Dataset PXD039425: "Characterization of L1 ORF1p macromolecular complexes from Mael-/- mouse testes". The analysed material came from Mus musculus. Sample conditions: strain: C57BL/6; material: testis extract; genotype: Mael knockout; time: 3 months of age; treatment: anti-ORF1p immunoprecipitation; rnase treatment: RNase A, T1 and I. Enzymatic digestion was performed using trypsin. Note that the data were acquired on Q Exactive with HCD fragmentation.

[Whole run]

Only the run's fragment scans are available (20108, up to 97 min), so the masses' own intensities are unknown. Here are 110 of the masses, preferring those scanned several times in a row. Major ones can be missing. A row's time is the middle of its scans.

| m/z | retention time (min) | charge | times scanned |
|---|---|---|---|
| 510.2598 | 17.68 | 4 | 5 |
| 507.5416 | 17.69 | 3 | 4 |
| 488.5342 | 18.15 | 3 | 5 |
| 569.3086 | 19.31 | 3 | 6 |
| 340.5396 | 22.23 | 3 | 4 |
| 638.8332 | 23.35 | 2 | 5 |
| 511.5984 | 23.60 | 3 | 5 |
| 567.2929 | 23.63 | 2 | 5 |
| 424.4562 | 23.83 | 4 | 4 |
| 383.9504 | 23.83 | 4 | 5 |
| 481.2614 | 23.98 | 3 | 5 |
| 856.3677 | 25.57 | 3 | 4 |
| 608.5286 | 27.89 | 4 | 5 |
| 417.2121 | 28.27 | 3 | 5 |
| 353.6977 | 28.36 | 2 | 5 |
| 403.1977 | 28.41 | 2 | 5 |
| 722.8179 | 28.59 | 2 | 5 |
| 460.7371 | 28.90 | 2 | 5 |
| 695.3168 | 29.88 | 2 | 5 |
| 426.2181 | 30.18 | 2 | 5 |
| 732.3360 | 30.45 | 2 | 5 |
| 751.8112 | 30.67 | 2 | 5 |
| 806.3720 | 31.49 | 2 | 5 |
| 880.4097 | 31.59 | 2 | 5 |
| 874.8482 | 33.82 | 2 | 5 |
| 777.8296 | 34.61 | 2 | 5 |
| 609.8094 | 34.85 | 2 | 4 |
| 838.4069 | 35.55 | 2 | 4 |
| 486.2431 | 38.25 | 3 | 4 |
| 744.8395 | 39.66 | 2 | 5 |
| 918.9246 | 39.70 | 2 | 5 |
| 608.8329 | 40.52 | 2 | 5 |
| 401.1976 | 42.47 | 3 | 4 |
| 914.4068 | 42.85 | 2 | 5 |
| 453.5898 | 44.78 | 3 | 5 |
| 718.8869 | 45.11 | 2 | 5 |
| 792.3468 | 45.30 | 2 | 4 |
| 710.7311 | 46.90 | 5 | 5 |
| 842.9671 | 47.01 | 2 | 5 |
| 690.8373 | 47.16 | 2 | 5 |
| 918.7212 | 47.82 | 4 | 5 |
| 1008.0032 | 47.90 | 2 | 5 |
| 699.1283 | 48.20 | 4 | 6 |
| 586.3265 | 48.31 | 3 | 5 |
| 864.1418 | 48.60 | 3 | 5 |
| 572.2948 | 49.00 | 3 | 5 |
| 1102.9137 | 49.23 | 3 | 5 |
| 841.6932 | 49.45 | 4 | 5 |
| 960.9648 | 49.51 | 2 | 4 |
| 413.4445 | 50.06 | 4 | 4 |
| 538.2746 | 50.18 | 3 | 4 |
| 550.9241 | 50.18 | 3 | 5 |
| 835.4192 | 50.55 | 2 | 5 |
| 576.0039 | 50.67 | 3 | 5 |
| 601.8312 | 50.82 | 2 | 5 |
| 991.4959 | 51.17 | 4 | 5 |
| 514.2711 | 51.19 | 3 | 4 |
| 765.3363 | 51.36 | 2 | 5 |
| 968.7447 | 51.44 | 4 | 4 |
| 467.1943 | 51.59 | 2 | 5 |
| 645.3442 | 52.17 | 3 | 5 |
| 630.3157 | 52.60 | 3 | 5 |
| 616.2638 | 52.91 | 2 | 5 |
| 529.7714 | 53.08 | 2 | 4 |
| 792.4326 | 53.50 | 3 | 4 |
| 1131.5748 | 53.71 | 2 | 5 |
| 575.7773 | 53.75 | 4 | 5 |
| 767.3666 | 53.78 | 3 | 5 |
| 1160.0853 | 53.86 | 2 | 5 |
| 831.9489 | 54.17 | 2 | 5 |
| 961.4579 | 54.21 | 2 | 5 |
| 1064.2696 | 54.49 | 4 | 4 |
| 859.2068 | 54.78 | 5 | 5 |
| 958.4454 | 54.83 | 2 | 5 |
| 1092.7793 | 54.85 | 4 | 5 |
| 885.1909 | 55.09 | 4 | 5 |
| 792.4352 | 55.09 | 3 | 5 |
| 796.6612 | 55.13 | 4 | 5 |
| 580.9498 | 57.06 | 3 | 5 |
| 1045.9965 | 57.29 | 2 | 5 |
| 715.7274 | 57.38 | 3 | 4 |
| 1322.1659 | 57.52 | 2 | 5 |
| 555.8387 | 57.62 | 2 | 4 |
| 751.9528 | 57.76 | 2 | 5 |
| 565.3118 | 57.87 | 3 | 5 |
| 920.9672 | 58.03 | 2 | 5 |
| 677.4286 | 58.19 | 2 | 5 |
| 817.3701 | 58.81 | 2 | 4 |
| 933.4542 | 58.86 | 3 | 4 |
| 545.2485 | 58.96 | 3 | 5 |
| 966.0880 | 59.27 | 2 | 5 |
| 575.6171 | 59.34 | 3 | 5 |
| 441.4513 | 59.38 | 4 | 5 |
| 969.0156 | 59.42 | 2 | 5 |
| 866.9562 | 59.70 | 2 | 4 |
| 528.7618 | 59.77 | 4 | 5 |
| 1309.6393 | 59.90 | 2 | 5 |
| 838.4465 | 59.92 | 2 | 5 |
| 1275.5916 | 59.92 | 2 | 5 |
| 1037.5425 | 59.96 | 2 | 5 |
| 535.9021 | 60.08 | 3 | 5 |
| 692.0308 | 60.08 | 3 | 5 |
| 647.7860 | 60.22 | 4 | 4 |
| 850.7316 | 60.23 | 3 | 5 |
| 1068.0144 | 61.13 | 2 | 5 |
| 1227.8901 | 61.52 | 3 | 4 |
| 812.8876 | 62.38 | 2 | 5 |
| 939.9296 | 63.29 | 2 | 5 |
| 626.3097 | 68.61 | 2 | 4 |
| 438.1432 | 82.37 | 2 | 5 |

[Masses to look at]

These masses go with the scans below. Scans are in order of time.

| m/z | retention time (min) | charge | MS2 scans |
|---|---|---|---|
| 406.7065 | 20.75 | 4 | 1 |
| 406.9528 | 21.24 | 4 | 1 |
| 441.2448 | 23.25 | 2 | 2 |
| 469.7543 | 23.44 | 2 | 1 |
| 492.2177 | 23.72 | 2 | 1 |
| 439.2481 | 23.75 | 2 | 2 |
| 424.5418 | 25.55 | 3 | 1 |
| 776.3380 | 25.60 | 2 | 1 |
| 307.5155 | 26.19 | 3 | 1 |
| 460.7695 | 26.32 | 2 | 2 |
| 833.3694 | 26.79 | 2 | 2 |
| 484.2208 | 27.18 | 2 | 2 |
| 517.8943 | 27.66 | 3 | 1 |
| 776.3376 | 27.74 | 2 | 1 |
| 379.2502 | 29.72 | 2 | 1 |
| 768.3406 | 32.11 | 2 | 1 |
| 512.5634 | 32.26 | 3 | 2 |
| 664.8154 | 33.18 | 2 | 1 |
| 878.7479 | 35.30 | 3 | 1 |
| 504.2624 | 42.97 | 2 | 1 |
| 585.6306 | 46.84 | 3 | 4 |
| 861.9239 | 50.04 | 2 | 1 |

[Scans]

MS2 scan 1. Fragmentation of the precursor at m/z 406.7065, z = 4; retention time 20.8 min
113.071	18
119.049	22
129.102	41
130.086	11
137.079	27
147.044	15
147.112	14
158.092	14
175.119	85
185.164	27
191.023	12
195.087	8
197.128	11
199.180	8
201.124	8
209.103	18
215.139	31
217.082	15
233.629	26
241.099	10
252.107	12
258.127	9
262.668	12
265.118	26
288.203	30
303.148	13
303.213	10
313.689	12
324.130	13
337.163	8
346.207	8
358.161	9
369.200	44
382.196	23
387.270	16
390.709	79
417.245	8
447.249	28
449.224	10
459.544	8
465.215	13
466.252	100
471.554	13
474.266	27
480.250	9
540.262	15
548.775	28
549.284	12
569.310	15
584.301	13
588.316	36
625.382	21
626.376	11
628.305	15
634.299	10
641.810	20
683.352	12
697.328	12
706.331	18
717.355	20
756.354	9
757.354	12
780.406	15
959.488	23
Matches:
1) VLEDAHNKENGELR	99%
Fragment matches:
175.119 y1
288.203 y2
548.775 y9^2
474.266 y4
185.164 a2
959.488 y8
641.810 y11^2
717.355 y6
706.331 y12^2
540.262 y9-NH3^2
158.092 y1-NH3
324.130 internal-DAH
584.301 y10^2
697.328 y12-H2O^2
480.250 y8^2
358.161 internal-LED
417.245 y3

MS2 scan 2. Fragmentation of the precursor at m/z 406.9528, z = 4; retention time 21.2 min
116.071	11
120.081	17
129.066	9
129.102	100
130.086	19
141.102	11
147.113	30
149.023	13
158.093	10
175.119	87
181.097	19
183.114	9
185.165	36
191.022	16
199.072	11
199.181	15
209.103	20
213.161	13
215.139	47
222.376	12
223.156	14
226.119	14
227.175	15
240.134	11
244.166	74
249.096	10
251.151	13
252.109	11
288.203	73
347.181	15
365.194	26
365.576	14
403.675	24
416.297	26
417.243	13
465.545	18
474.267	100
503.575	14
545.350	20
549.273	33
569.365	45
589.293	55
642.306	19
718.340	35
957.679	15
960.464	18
Relative to scan 1, this peptide measures about 0.99 Da heavier. Shared peaks include scan 1's y1, y2, y3 and y4. Shifted by that mass, divided by the ion's charge: scan 1's y6 to 718.340, y8 to 960.464, y9^2 to 549.273, y11^2 to 642.306.
Matches:
1) VLEDAHNKEN(deam)GELR	99%
Fragment matches:
474.267 y4
175.119 y1
288.203 y2
589.293 y5
185.165 a2
718.340 y6
549.273 y9^2
209.103 internal-AH
642.306 y11^2
960.464 y8
213.161 b2
417.243 y3
252.109 internal-HN
158.093 y1-NH3

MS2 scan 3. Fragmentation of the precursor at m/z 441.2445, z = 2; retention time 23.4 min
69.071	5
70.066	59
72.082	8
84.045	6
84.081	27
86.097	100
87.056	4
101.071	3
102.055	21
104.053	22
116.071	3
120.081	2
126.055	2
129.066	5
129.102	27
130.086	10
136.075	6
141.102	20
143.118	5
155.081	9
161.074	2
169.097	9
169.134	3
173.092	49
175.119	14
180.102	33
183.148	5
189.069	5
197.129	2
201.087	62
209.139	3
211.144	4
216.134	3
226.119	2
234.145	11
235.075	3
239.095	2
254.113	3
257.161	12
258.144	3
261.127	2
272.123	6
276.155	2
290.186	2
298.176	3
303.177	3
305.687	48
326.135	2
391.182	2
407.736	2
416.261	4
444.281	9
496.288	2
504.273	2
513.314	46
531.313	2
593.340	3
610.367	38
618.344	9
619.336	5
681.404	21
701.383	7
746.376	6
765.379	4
Matches:
1) AEAPPLQR	99%
Fragment matches:
86.097 imm L/I
201.087 b2
70.066 imm P
173.092 a2
305.687 y5^2
513.314 y4
610.367 y5
681.404 y6
102.055 imm E
141.102 internal-AP-CO
175.119 y1
257.161 y4^2
169.097 internal-AP
84.045 imm E-H2O
272.123 b3
183.148 internal-PL-CO
211.144 internal-PL
416.261 y3
303.177 y2
254.113 b3-H2O
593.340 y5-NH3
101.071 imm Q
496.288 y4-NH3

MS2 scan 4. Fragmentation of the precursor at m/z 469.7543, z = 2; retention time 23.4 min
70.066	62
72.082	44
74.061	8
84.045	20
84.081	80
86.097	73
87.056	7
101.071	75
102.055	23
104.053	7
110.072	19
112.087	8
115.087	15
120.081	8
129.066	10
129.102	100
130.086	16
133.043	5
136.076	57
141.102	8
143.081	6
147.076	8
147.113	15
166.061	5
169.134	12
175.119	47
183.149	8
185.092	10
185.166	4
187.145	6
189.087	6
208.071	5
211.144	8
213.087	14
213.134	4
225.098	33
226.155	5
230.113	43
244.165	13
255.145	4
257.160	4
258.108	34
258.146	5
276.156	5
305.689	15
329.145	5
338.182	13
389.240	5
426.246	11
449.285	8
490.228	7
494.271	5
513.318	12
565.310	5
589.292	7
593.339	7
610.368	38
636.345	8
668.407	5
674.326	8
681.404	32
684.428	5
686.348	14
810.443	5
Relative to scan 3, this peptide measures about 57.02 Da heavier. Recurring here: scan 3's y1, y4, y4^2, y5, y5^2 and y6. Shifted by that mass: scan 3's b2 to 258.108, b3 to 329.145.
Matches:
1) (cam)-AEAPPLQR	85%
Fragment matches:
101.071 a1
86.097 imm L/I
70.066 imm P
175.119 y1
230.113 a2
610.368 y5
258.108 b2
681.404 y6
102.055 imm E
84.045 imm E-H2O
305.689 y5^2
513.318 y4
129.066 b1
211.144 internal-PL
183.149 internal-PL-CO
112.087 imm R-NH3
636.345 b6
593.339 y5-NH3
329.145 b3
810.443 y7
257.160 y4^2

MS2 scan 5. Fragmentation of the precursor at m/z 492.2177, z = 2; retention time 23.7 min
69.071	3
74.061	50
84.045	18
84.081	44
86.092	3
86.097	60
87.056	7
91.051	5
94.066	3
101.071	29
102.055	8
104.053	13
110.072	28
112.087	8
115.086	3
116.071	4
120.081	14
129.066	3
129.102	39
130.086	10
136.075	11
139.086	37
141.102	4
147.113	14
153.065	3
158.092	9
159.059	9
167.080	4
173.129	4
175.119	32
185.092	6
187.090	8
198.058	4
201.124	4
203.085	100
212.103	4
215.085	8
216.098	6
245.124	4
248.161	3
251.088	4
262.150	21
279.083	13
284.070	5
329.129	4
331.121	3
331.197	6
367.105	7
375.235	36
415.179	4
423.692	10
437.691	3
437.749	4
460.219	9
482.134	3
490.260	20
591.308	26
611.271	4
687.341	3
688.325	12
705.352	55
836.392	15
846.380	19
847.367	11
Matches:
1) M(ox)MNTDLSR	98%
Fragment matches:
86.097 imm L/I
705.352 y6
74.061 imm T
375.235 y3
175.119 y1
591.308 y5
262.150 y2
490.260 y4
836.392 y7
279.083 b2
104.053 imm M
688.325 y6-NH3
158.092 y1-NH3
460.219 precursor-CH4SO^2
112.087 imm R-NH3
215.085 b2-CH4SO
87.056 imm N
245.124 y2-NH3
251.088 a2
329.129 b3-CH4SO
331.121 internal-NTD
687.341 y6-H2O

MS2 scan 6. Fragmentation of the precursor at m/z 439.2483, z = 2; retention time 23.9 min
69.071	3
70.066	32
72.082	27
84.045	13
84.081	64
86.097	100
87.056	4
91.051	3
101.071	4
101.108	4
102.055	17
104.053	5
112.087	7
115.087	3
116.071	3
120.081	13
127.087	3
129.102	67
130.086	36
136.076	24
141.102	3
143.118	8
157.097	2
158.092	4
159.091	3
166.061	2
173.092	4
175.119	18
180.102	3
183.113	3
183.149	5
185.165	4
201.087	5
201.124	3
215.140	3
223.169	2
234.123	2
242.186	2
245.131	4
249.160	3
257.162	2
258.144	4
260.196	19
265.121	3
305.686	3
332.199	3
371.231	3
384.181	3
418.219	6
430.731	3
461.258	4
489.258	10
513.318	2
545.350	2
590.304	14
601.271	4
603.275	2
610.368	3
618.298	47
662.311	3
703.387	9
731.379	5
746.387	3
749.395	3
Matches:
1) RNFAELK	40%
Fragment matches:
86.097 imm L/I
129.102 y1-H2O
84.081 imm K-NH3
618.298 b5
130.086 y1-NH3
260.196 y2
102.055 imm E
590.304 a5
120.081 imm F
84.045 imm E-H2O
489.258 b4
703.387 a6
112.087 imm R-NH3
418.219 b3
731.379 b6
461.258 a4
101.108 imm K
87.056 imm N
245.131 b4^2
601.271 b5-NH3
430.731 precursor-NH3^2
371.231 y3-H2O
242.186 y2-H2O

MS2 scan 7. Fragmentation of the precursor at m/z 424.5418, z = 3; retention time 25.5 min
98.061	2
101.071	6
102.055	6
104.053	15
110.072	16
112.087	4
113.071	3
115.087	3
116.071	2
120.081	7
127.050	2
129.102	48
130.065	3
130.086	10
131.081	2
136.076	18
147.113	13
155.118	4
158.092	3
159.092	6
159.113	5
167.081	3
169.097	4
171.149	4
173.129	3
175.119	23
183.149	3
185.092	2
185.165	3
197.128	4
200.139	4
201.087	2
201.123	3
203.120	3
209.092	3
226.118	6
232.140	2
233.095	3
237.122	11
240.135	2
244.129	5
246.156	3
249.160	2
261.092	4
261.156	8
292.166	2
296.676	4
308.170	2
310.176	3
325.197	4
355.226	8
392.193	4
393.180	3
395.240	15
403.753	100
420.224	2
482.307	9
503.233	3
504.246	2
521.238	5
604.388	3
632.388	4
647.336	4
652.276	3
Matches:
1) TYKQVMEMNK	99%
Fragment matches:
129.102 y1-H2O
136.076 imm Y
104.053 imm M
147.113 y1
237.122 a2
130.086 y1-NH3
261.156 y2
102.055 imm E
101.071 imm Q
244.129 y2-NH3
521.238 y4
392.193 y3
652.276 y5
503.233 y4-H2O
131.081 y2^2
420.224 internal-YKQ

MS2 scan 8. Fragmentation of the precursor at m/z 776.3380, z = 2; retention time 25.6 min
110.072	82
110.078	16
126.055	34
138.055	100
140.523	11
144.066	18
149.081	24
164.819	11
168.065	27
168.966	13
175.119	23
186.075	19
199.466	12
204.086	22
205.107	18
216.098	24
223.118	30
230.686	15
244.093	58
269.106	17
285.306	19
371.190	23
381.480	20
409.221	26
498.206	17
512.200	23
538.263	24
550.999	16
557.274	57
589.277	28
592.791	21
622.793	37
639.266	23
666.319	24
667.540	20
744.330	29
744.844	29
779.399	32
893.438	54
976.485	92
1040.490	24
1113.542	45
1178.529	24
Matches:
1) NEMHM(ox)NIQEAYR	99%
Fragment matches:
976.485 y8-CH4SO
110.072 imm H
244.093 b2
557.274 y9-CH4SO^2
893.438 y7
1113.542 y9-CH4SO
779.399 y6
589.277 y9^2
409.221 y3
1040.490 y8
666.319 y5
538.263 y4
216.098 a2
175.119 y1
371.190 internal-IQE
512.200 b4

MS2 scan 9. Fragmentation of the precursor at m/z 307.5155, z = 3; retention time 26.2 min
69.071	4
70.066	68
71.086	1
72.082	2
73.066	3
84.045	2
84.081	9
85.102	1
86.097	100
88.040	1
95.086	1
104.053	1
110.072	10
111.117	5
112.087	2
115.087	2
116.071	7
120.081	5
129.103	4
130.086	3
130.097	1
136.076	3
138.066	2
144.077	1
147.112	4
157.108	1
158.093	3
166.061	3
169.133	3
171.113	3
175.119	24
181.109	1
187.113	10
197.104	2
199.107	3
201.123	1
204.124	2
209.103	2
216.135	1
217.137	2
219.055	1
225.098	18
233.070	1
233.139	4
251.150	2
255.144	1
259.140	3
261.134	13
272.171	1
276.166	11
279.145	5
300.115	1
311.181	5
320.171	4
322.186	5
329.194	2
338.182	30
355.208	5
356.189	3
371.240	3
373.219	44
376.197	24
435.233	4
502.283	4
Matches:
1) SHIPLPTR	99%
Fragment matches:
86.097 imm L/I
70.066 imm P
373.219 y3
338.182 b3
175.119 y1
225.098 b2
276.166 y2
187.113 y3^2
110.072 imm H
355.208 y3-H2O
320.171 b3-H2O
435.233 b4
259.140 y2-NH3
356.189 y3-NH3
158.093 y1-NH3
199.107 internal-PT
171.113 internal-PT-CO
197.104 a2
251.150 internal-HI
112.087 imm R-NH3
157.108 y1-H2O

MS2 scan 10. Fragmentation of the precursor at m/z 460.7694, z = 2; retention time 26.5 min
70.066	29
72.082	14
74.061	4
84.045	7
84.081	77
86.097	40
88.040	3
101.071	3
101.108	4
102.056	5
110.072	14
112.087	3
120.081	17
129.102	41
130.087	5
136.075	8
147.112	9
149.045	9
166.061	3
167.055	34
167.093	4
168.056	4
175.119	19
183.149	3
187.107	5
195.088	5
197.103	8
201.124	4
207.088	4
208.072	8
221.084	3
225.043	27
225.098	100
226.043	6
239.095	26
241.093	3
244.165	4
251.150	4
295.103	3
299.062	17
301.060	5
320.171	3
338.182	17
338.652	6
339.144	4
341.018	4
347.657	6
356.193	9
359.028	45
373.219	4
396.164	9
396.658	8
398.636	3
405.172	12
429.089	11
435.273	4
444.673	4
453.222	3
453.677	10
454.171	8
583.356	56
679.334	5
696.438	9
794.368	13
The same neutral mass as scan 9, in a different charge state and at about the same time. Shared peaks include that scan's b2, b3, y1 and y3.
Matches:
1) SHIPLPTR	90%
Fragment matches:
225.098 b2
583.356 y5
86.097 imm L/I
70.066 imm P
175.119 y1
338.182 b3
110.072 imm H
356.193 y3-NH3
696.438 y6
197.103 a2
74.061 imm T
373.219 y3
207.088 b2-H2O
320.171 b3-H2O
112.087 imm R-NH3

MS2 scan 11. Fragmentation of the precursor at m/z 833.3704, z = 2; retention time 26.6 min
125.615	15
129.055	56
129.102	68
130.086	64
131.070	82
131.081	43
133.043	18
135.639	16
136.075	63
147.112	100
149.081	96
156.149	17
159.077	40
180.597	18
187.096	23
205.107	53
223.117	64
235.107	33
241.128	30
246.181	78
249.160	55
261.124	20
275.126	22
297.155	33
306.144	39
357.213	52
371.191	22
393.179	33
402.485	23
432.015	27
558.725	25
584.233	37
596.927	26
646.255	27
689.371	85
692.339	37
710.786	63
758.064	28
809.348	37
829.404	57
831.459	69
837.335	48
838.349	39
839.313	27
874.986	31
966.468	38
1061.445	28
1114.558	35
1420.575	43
Matches:
1) SAFSC(cam)FHHSTEEVK	99%
Fragment matches:
147.112 y1
246.181 y2
129.102 y1-H2O
130.086 y1-NH3
710.786 b12^2
829.404 y7
357.213 y3-H2O
837.335 b7
131.081 a2
1420.575 b12
159.077 b2
306.144 b3
966.468 y8
692.339 y6
393.179 b4
1061.445 b9
646.255 b11^2
133.043 imm C(cam)

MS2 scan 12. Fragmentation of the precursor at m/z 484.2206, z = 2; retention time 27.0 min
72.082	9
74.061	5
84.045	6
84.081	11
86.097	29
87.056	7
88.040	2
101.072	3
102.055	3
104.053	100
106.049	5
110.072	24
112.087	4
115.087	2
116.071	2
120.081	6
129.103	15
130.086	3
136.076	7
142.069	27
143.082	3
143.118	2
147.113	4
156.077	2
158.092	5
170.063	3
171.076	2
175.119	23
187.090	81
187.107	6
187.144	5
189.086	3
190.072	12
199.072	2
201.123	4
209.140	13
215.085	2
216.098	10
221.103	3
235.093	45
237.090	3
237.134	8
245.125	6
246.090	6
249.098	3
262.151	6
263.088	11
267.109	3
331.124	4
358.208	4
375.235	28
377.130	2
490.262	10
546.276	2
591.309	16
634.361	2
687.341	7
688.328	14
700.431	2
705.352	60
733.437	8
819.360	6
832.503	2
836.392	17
Compared with scan 5, this peptide measures about 15.99 Da lighter. Shared peaks include that scan's y1, y2, y3, y4, y5, y6 and y7. Moved by the same mass: that scan's b2 to 263.088.
Matches:
1) MMNTDLSR	99%
Fragment matches:
104.053 imm M
705.352 y6
235.093 a2
86.097 imm L/I
375.235 y3
175.119 y1
836.392 y7
591.309 y5
688.328 y6-NH3
263.088 b2
490.262 y4
216.098 internal-NT
87.056 imm N
687.341 y6-H2O
262.151 y2
245.125 y2-NH3
819.360 y7-NH3
246.090 internal-MN
158.092 y1-NH3
74.061 imm T
201.123 internal-LS
331.124 internal-NTD
112.087 imm R-NH3
358.208 y3-NH3
377.130 b3
88.040 imm D

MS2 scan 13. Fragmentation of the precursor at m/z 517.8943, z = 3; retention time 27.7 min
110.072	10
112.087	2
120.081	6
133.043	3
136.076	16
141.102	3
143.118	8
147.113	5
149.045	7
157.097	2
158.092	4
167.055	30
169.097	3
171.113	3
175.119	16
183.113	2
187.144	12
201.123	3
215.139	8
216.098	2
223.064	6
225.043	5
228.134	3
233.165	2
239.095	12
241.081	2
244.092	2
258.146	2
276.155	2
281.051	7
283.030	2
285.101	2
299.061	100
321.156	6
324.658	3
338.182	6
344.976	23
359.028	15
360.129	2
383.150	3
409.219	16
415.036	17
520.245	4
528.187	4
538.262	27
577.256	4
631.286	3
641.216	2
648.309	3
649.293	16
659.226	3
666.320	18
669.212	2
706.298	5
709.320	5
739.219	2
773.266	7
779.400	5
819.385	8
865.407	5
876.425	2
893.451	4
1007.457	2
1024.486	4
Same neutral mass as scan 8, in a different charge state, but 2 min later. A modification may sit on another residue here, which would move the fragments between the two sites. Shared peaks include that scan's b2, y1, y3, y4, y5, y6 and y7.
Matches:
1) NEM(ox)HMNIQEAYR	98%
Fragment matches:
538.262 y4
666.320 y5
409.219 y3
649.293 y5-NH3
175.119 y1
136.076 imm Y
110.072 imm H
773.266 b6
321.156 y2-NH3
338.182 y2
779.400 y6
158.092 y1-NH3
893.451 y7
528.187 b4
520.245 y4-H2O
1024.486 y8
659.226 b5
324.658 y5-H2O^2
648.309 y5-H2O
383.150 internal-HMN
216.098 a2
876.425 y7-NH3
1007.457 y8-NH3
244.092 b2
112.087 imm R-NH3
641.216 b5-H2O

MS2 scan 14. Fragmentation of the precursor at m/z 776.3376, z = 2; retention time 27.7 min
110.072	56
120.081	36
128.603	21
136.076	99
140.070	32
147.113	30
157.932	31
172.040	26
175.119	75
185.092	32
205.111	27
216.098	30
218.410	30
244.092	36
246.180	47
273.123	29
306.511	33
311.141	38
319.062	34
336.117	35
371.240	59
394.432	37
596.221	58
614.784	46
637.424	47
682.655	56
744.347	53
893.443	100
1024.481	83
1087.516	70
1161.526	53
The same neutral mass as scan 13, in a different charge state and at about the same time. The peaks in common include that scan's b2, y1, y7 and y8.
Matches:
1) NEM(ox)HMNIQEAYR	90%
Fragment matches:
893.443 y7
136.076 imm Y
1024.481 y8
175.119 y1
110.072 imm H
1161.526 y9
244.092 b2
216.098 a2

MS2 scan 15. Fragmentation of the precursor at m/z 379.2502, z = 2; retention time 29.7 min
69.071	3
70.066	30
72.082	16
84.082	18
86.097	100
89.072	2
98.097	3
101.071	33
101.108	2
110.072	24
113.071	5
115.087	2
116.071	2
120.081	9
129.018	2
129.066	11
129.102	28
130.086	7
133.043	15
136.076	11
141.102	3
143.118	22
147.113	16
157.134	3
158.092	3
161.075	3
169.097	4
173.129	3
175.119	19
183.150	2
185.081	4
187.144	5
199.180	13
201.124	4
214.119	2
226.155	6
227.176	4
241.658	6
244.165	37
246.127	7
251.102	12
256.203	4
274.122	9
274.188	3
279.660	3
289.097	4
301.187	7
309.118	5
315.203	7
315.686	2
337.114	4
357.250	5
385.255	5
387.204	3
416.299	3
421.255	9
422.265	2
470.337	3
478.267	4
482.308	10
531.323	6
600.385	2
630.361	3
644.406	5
Matches:
1) LLVGTVR	30%
2) LIGAQKK	25%
The evidence is split between these peptides.
Fragment matches, taking the likeliest candidate:
86.097 imm L/I
175.119 y1
72.082 imm V
199.180 a2
531.323 y5
644.406 y6
227.176 b2
158.092 y1-NH3
274.188 y2

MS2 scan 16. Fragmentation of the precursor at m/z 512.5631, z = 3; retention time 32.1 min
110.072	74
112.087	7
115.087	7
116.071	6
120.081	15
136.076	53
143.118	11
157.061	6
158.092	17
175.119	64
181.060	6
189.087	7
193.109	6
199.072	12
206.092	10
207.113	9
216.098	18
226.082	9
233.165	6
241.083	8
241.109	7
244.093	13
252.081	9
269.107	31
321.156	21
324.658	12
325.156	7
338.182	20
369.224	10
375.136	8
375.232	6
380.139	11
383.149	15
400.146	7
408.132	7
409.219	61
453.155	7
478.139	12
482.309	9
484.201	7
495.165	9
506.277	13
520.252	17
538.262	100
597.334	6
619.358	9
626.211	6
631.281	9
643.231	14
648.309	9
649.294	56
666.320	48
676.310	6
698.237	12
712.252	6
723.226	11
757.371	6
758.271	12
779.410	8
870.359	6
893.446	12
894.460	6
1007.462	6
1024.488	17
Against scan 14, this peptide measures about 15.99 Da lighter. Shared peaks include scan 14's b2, y1, y7 and y8.
Matches:
1) NEMHMNIQEAYR	99%
Fragment matches:
538.262 y4
110.072 imm H
175.119 y1
409.219 y3
649.294 y5-NH3
136.076 imm Y
666.320 y5
269.107 internal-MH
321.156 y2-NH3
338.182 y2
216.098 a2
158.092 y1-NH3
520.252 y4-H2O
1024.488 y8
383.149 internal-HMN
643.231 b5
244.093 b2
324.658 y5-H2O^2
893.446 y7
648.309 y5-H2O
226.082 b2-H2O
495.165 b4-NH3
375.136 b3
779.410 y6
400.146 internal-MHM
112.087 imm R-NH3
626.211 b5-NH3
870.359 b7
1007.462 y8-NH3

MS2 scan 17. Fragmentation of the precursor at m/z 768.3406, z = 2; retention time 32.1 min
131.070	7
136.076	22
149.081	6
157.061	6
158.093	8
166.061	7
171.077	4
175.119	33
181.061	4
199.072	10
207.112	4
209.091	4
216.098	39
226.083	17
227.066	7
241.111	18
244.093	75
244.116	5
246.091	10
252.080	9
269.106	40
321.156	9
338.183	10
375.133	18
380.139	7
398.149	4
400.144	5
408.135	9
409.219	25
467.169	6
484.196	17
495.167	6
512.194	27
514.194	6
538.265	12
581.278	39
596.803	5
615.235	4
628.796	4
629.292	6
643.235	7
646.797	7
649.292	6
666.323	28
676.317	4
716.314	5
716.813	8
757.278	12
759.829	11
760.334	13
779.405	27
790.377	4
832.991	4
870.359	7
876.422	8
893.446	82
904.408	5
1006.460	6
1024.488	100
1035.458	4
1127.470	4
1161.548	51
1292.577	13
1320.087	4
Same neutral mass as scan 16, in a different charge state and at about the same time. The peaks in common include scan 16's y1, y2, y3, y4, y5, y6, y7 and y8.
Matches:
1) NEMHMNIQEAYR	99%
Fragment matches:
1024.488 y8
893.446 y7
244.093 b2
1161.548 y9
269.106 internal-MH
581.278 y9^2
216.098 a2
175.119 y1
666.323 y5
512.194 b4
779.405 y6
409.219 y3
136.076 imm Y
375.133 b3
241.111 internal-MH-CO
226.083 b2-H2O
484.196 a4
760.334 precursor-NH3^2 13C
1292.577 y10
538.265 y4
757.278 b6
759.829 precursor-NH3^2
246.091 internal-MN
338.183 y2
321.156 y2-NH3
876.422 y7-NH3
158.093 y1-NH3
227.066 b2-NH3
380.139 internal-EMH-H2O
646.797 y10^2
643.235 b5
870.359 b7
495.167 b4-NH3
649.292 y5-NH3
400.144 internal-MHM
615.235 a5
1127.470 b9
398.149 internal-EMH

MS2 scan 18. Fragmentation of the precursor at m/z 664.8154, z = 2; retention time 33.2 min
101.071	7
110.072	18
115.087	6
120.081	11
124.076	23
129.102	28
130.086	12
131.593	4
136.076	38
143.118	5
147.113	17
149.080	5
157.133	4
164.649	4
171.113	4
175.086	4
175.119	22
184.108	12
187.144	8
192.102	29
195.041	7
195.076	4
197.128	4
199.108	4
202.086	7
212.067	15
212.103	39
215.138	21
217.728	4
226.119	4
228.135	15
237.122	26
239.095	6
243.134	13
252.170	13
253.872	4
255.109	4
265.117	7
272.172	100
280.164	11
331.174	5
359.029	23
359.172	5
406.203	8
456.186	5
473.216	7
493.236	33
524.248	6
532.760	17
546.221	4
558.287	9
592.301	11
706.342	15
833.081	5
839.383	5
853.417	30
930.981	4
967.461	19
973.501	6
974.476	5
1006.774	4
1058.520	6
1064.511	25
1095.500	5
Matches:
1) YTPNFNVSSSGR	99%
Fragment matches:
136.076 imm Y
493.236 y5
853.417 y8
237.122 a2
1064.511 y10
175.119 y1
967.461 y9
532.760 y10^2
706.342 y7
592.301 y6
120.081 imm F
406.203 y4
265.117 b2
473.216 internal-PNFN
524.248 y10-NH3^2
359.172 internal-PNF

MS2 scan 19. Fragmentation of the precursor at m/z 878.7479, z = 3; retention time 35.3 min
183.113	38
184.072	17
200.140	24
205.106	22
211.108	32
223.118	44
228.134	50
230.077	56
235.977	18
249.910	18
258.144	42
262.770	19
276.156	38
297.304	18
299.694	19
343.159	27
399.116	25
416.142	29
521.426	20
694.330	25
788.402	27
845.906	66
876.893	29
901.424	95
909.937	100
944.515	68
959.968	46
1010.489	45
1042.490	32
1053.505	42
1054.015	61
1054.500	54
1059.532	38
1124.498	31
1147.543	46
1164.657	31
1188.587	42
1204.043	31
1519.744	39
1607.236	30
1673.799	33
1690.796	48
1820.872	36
Matches:
1) LNDGESTVQGNSMLEDRPTSNLEK	90%
Fragment matches:
909.937 y16^2
901.424 y16-NH3^2
944.515 y8
845.906 y15^2
1054.015 y19^2 13C
230.077 internal-ND
228.134 b2
1690.796 y15
1188.587 y10
258.144 y2-H2O
1053.505 y19^2
1519.744 y13
1059.532 y9
276.156 y2
1673.799 y15-NH3
211.108 b2-NH3
1204.043 y22^2
416.142 internal-NDGE
343.159 b3
788.402 y7
200.140 a2

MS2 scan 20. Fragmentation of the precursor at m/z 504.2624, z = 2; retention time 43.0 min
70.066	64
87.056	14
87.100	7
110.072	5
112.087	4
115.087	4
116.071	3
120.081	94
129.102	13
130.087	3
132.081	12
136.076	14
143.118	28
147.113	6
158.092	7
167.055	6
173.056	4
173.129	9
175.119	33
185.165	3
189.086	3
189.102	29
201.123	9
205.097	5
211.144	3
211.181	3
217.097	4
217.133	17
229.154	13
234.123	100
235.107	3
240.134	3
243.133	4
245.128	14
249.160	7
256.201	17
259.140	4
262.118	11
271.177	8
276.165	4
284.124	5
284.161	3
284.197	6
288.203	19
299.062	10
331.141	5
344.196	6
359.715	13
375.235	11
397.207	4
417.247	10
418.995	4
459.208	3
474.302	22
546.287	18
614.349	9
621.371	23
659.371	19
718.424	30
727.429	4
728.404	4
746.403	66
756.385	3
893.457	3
Matches:
1) NFSLEVNGK	99%
Fragment matches:
234.123 a2
120.081 imm F
746.403 y7
659.371 y6
546.287 y5
87.056 a1
129.102 y1-H2O
262.118 b2
417.247 y4
147.113 y1
331.141 b3-H2O
130.087 y1-NH3

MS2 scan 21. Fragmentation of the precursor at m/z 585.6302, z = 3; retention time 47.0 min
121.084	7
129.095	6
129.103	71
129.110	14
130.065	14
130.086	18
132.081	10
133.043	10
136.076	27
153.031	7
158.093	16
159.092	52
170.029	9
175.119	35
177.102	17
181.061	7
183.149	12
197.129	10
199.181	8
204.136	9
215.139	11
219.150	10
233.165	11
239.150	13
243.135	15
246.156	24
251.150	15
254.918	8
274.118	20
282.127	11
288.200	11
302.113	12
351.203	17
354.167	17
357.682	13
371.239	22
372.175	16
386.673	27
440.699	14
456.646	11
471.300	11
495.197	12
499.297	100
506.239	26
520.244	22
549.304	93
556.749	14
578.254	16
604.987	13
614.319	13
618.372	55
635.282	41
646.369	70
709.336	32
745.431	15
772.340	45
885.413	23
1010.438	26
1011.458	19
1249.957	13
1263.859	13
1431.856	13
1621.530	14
Matches:
1) RTIQFVDWC(cam)PTGFK	85%
Fragment matches:
499.297 b4
549.304 y5
129.103 y1-H2O
646.369 b5
618.372 a5
159.092 imm W
709.336 y6
1010.438 y8
371.239 b3
130.086 y1-NH3
351.203 y3
745.431 b6
471.300 a4
133.043 imm C(cam)

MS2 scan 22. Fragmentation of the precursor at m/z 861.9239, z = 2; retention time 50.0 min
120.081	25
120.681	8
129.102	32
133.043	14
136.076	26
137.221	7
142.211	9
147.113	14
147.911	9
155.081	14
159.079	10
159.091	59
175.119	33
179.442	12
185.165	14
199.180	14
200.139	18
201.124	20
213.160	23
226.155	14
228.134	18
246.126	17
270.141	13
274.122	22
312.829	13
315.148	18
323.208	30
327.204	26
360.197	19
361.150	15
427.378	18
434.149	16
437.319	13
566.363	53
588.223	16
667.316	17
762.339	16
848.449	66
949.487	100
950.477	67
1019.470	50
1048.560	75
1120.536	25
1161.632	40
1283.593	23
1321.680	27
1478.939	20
Matches:
1) AGWSC(cam)LVTGAGGFVGQR	99%
Fragment matches:
949.487 y10
1048.560 y11
848.449 y9
159.091 imm W
1161.632 y12
175.119 y1
1321.680 y13
120.081 imm F
360.197 y3
315.148 b3
434.149 internal-WSC(cam)
133.043 imm C(cam)

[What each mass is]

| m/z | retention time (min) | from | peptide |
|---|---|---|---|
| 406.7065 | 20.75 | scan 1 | VLEDAHNKENGELR |
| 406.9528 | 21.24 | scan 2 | VLEDAHNKEN(deam)GELR |
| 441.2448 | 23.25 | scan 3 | AEAPPLQR |
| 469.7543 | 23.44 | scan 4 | (cam)-AEAPPLQR |
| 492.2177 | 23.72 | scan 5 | M(ox)MNTDLSR |
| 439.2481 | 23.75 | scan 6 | RNFAELK (only a guess) |
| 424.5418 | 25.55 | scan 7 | TYKQVMEMNK |
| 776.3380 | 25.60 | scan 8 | NEMHM(ox)NIQEAYR |
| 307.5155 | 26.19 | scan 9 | SHIPLPTR |
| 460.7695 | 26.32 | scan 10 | SHIPLPTR |
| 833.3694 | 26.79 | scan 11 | SAFSC(cam)FHHSTEEVK |
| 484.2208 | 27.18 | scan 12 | MMNTDLSR |
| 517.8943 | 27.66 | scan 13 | NEM(ox)HMNIQEAYR |
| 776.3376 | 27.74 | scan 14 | NEM(ox)HMNIQEAYR |
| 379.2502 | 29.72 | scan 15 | LLVGTVR (only a guess) |
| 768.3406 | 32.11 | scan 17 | NEMHMNIQEAYR |
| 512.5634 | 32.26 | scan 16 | NEMHMNIQEAYR |
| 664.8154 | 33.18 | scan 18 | YTPNFNVSSSGR |
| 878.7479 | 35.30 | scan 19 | LNDGESTVQGNSMLEDRPTSNLEK |
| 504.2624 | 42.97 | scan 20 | NFSLEVNGK |
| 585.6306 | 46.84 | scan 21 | RTIQFVDWC(cam)PTGFK |
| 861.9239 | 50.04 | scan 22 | AGWSC(cam)LVTGAGGFVGQR |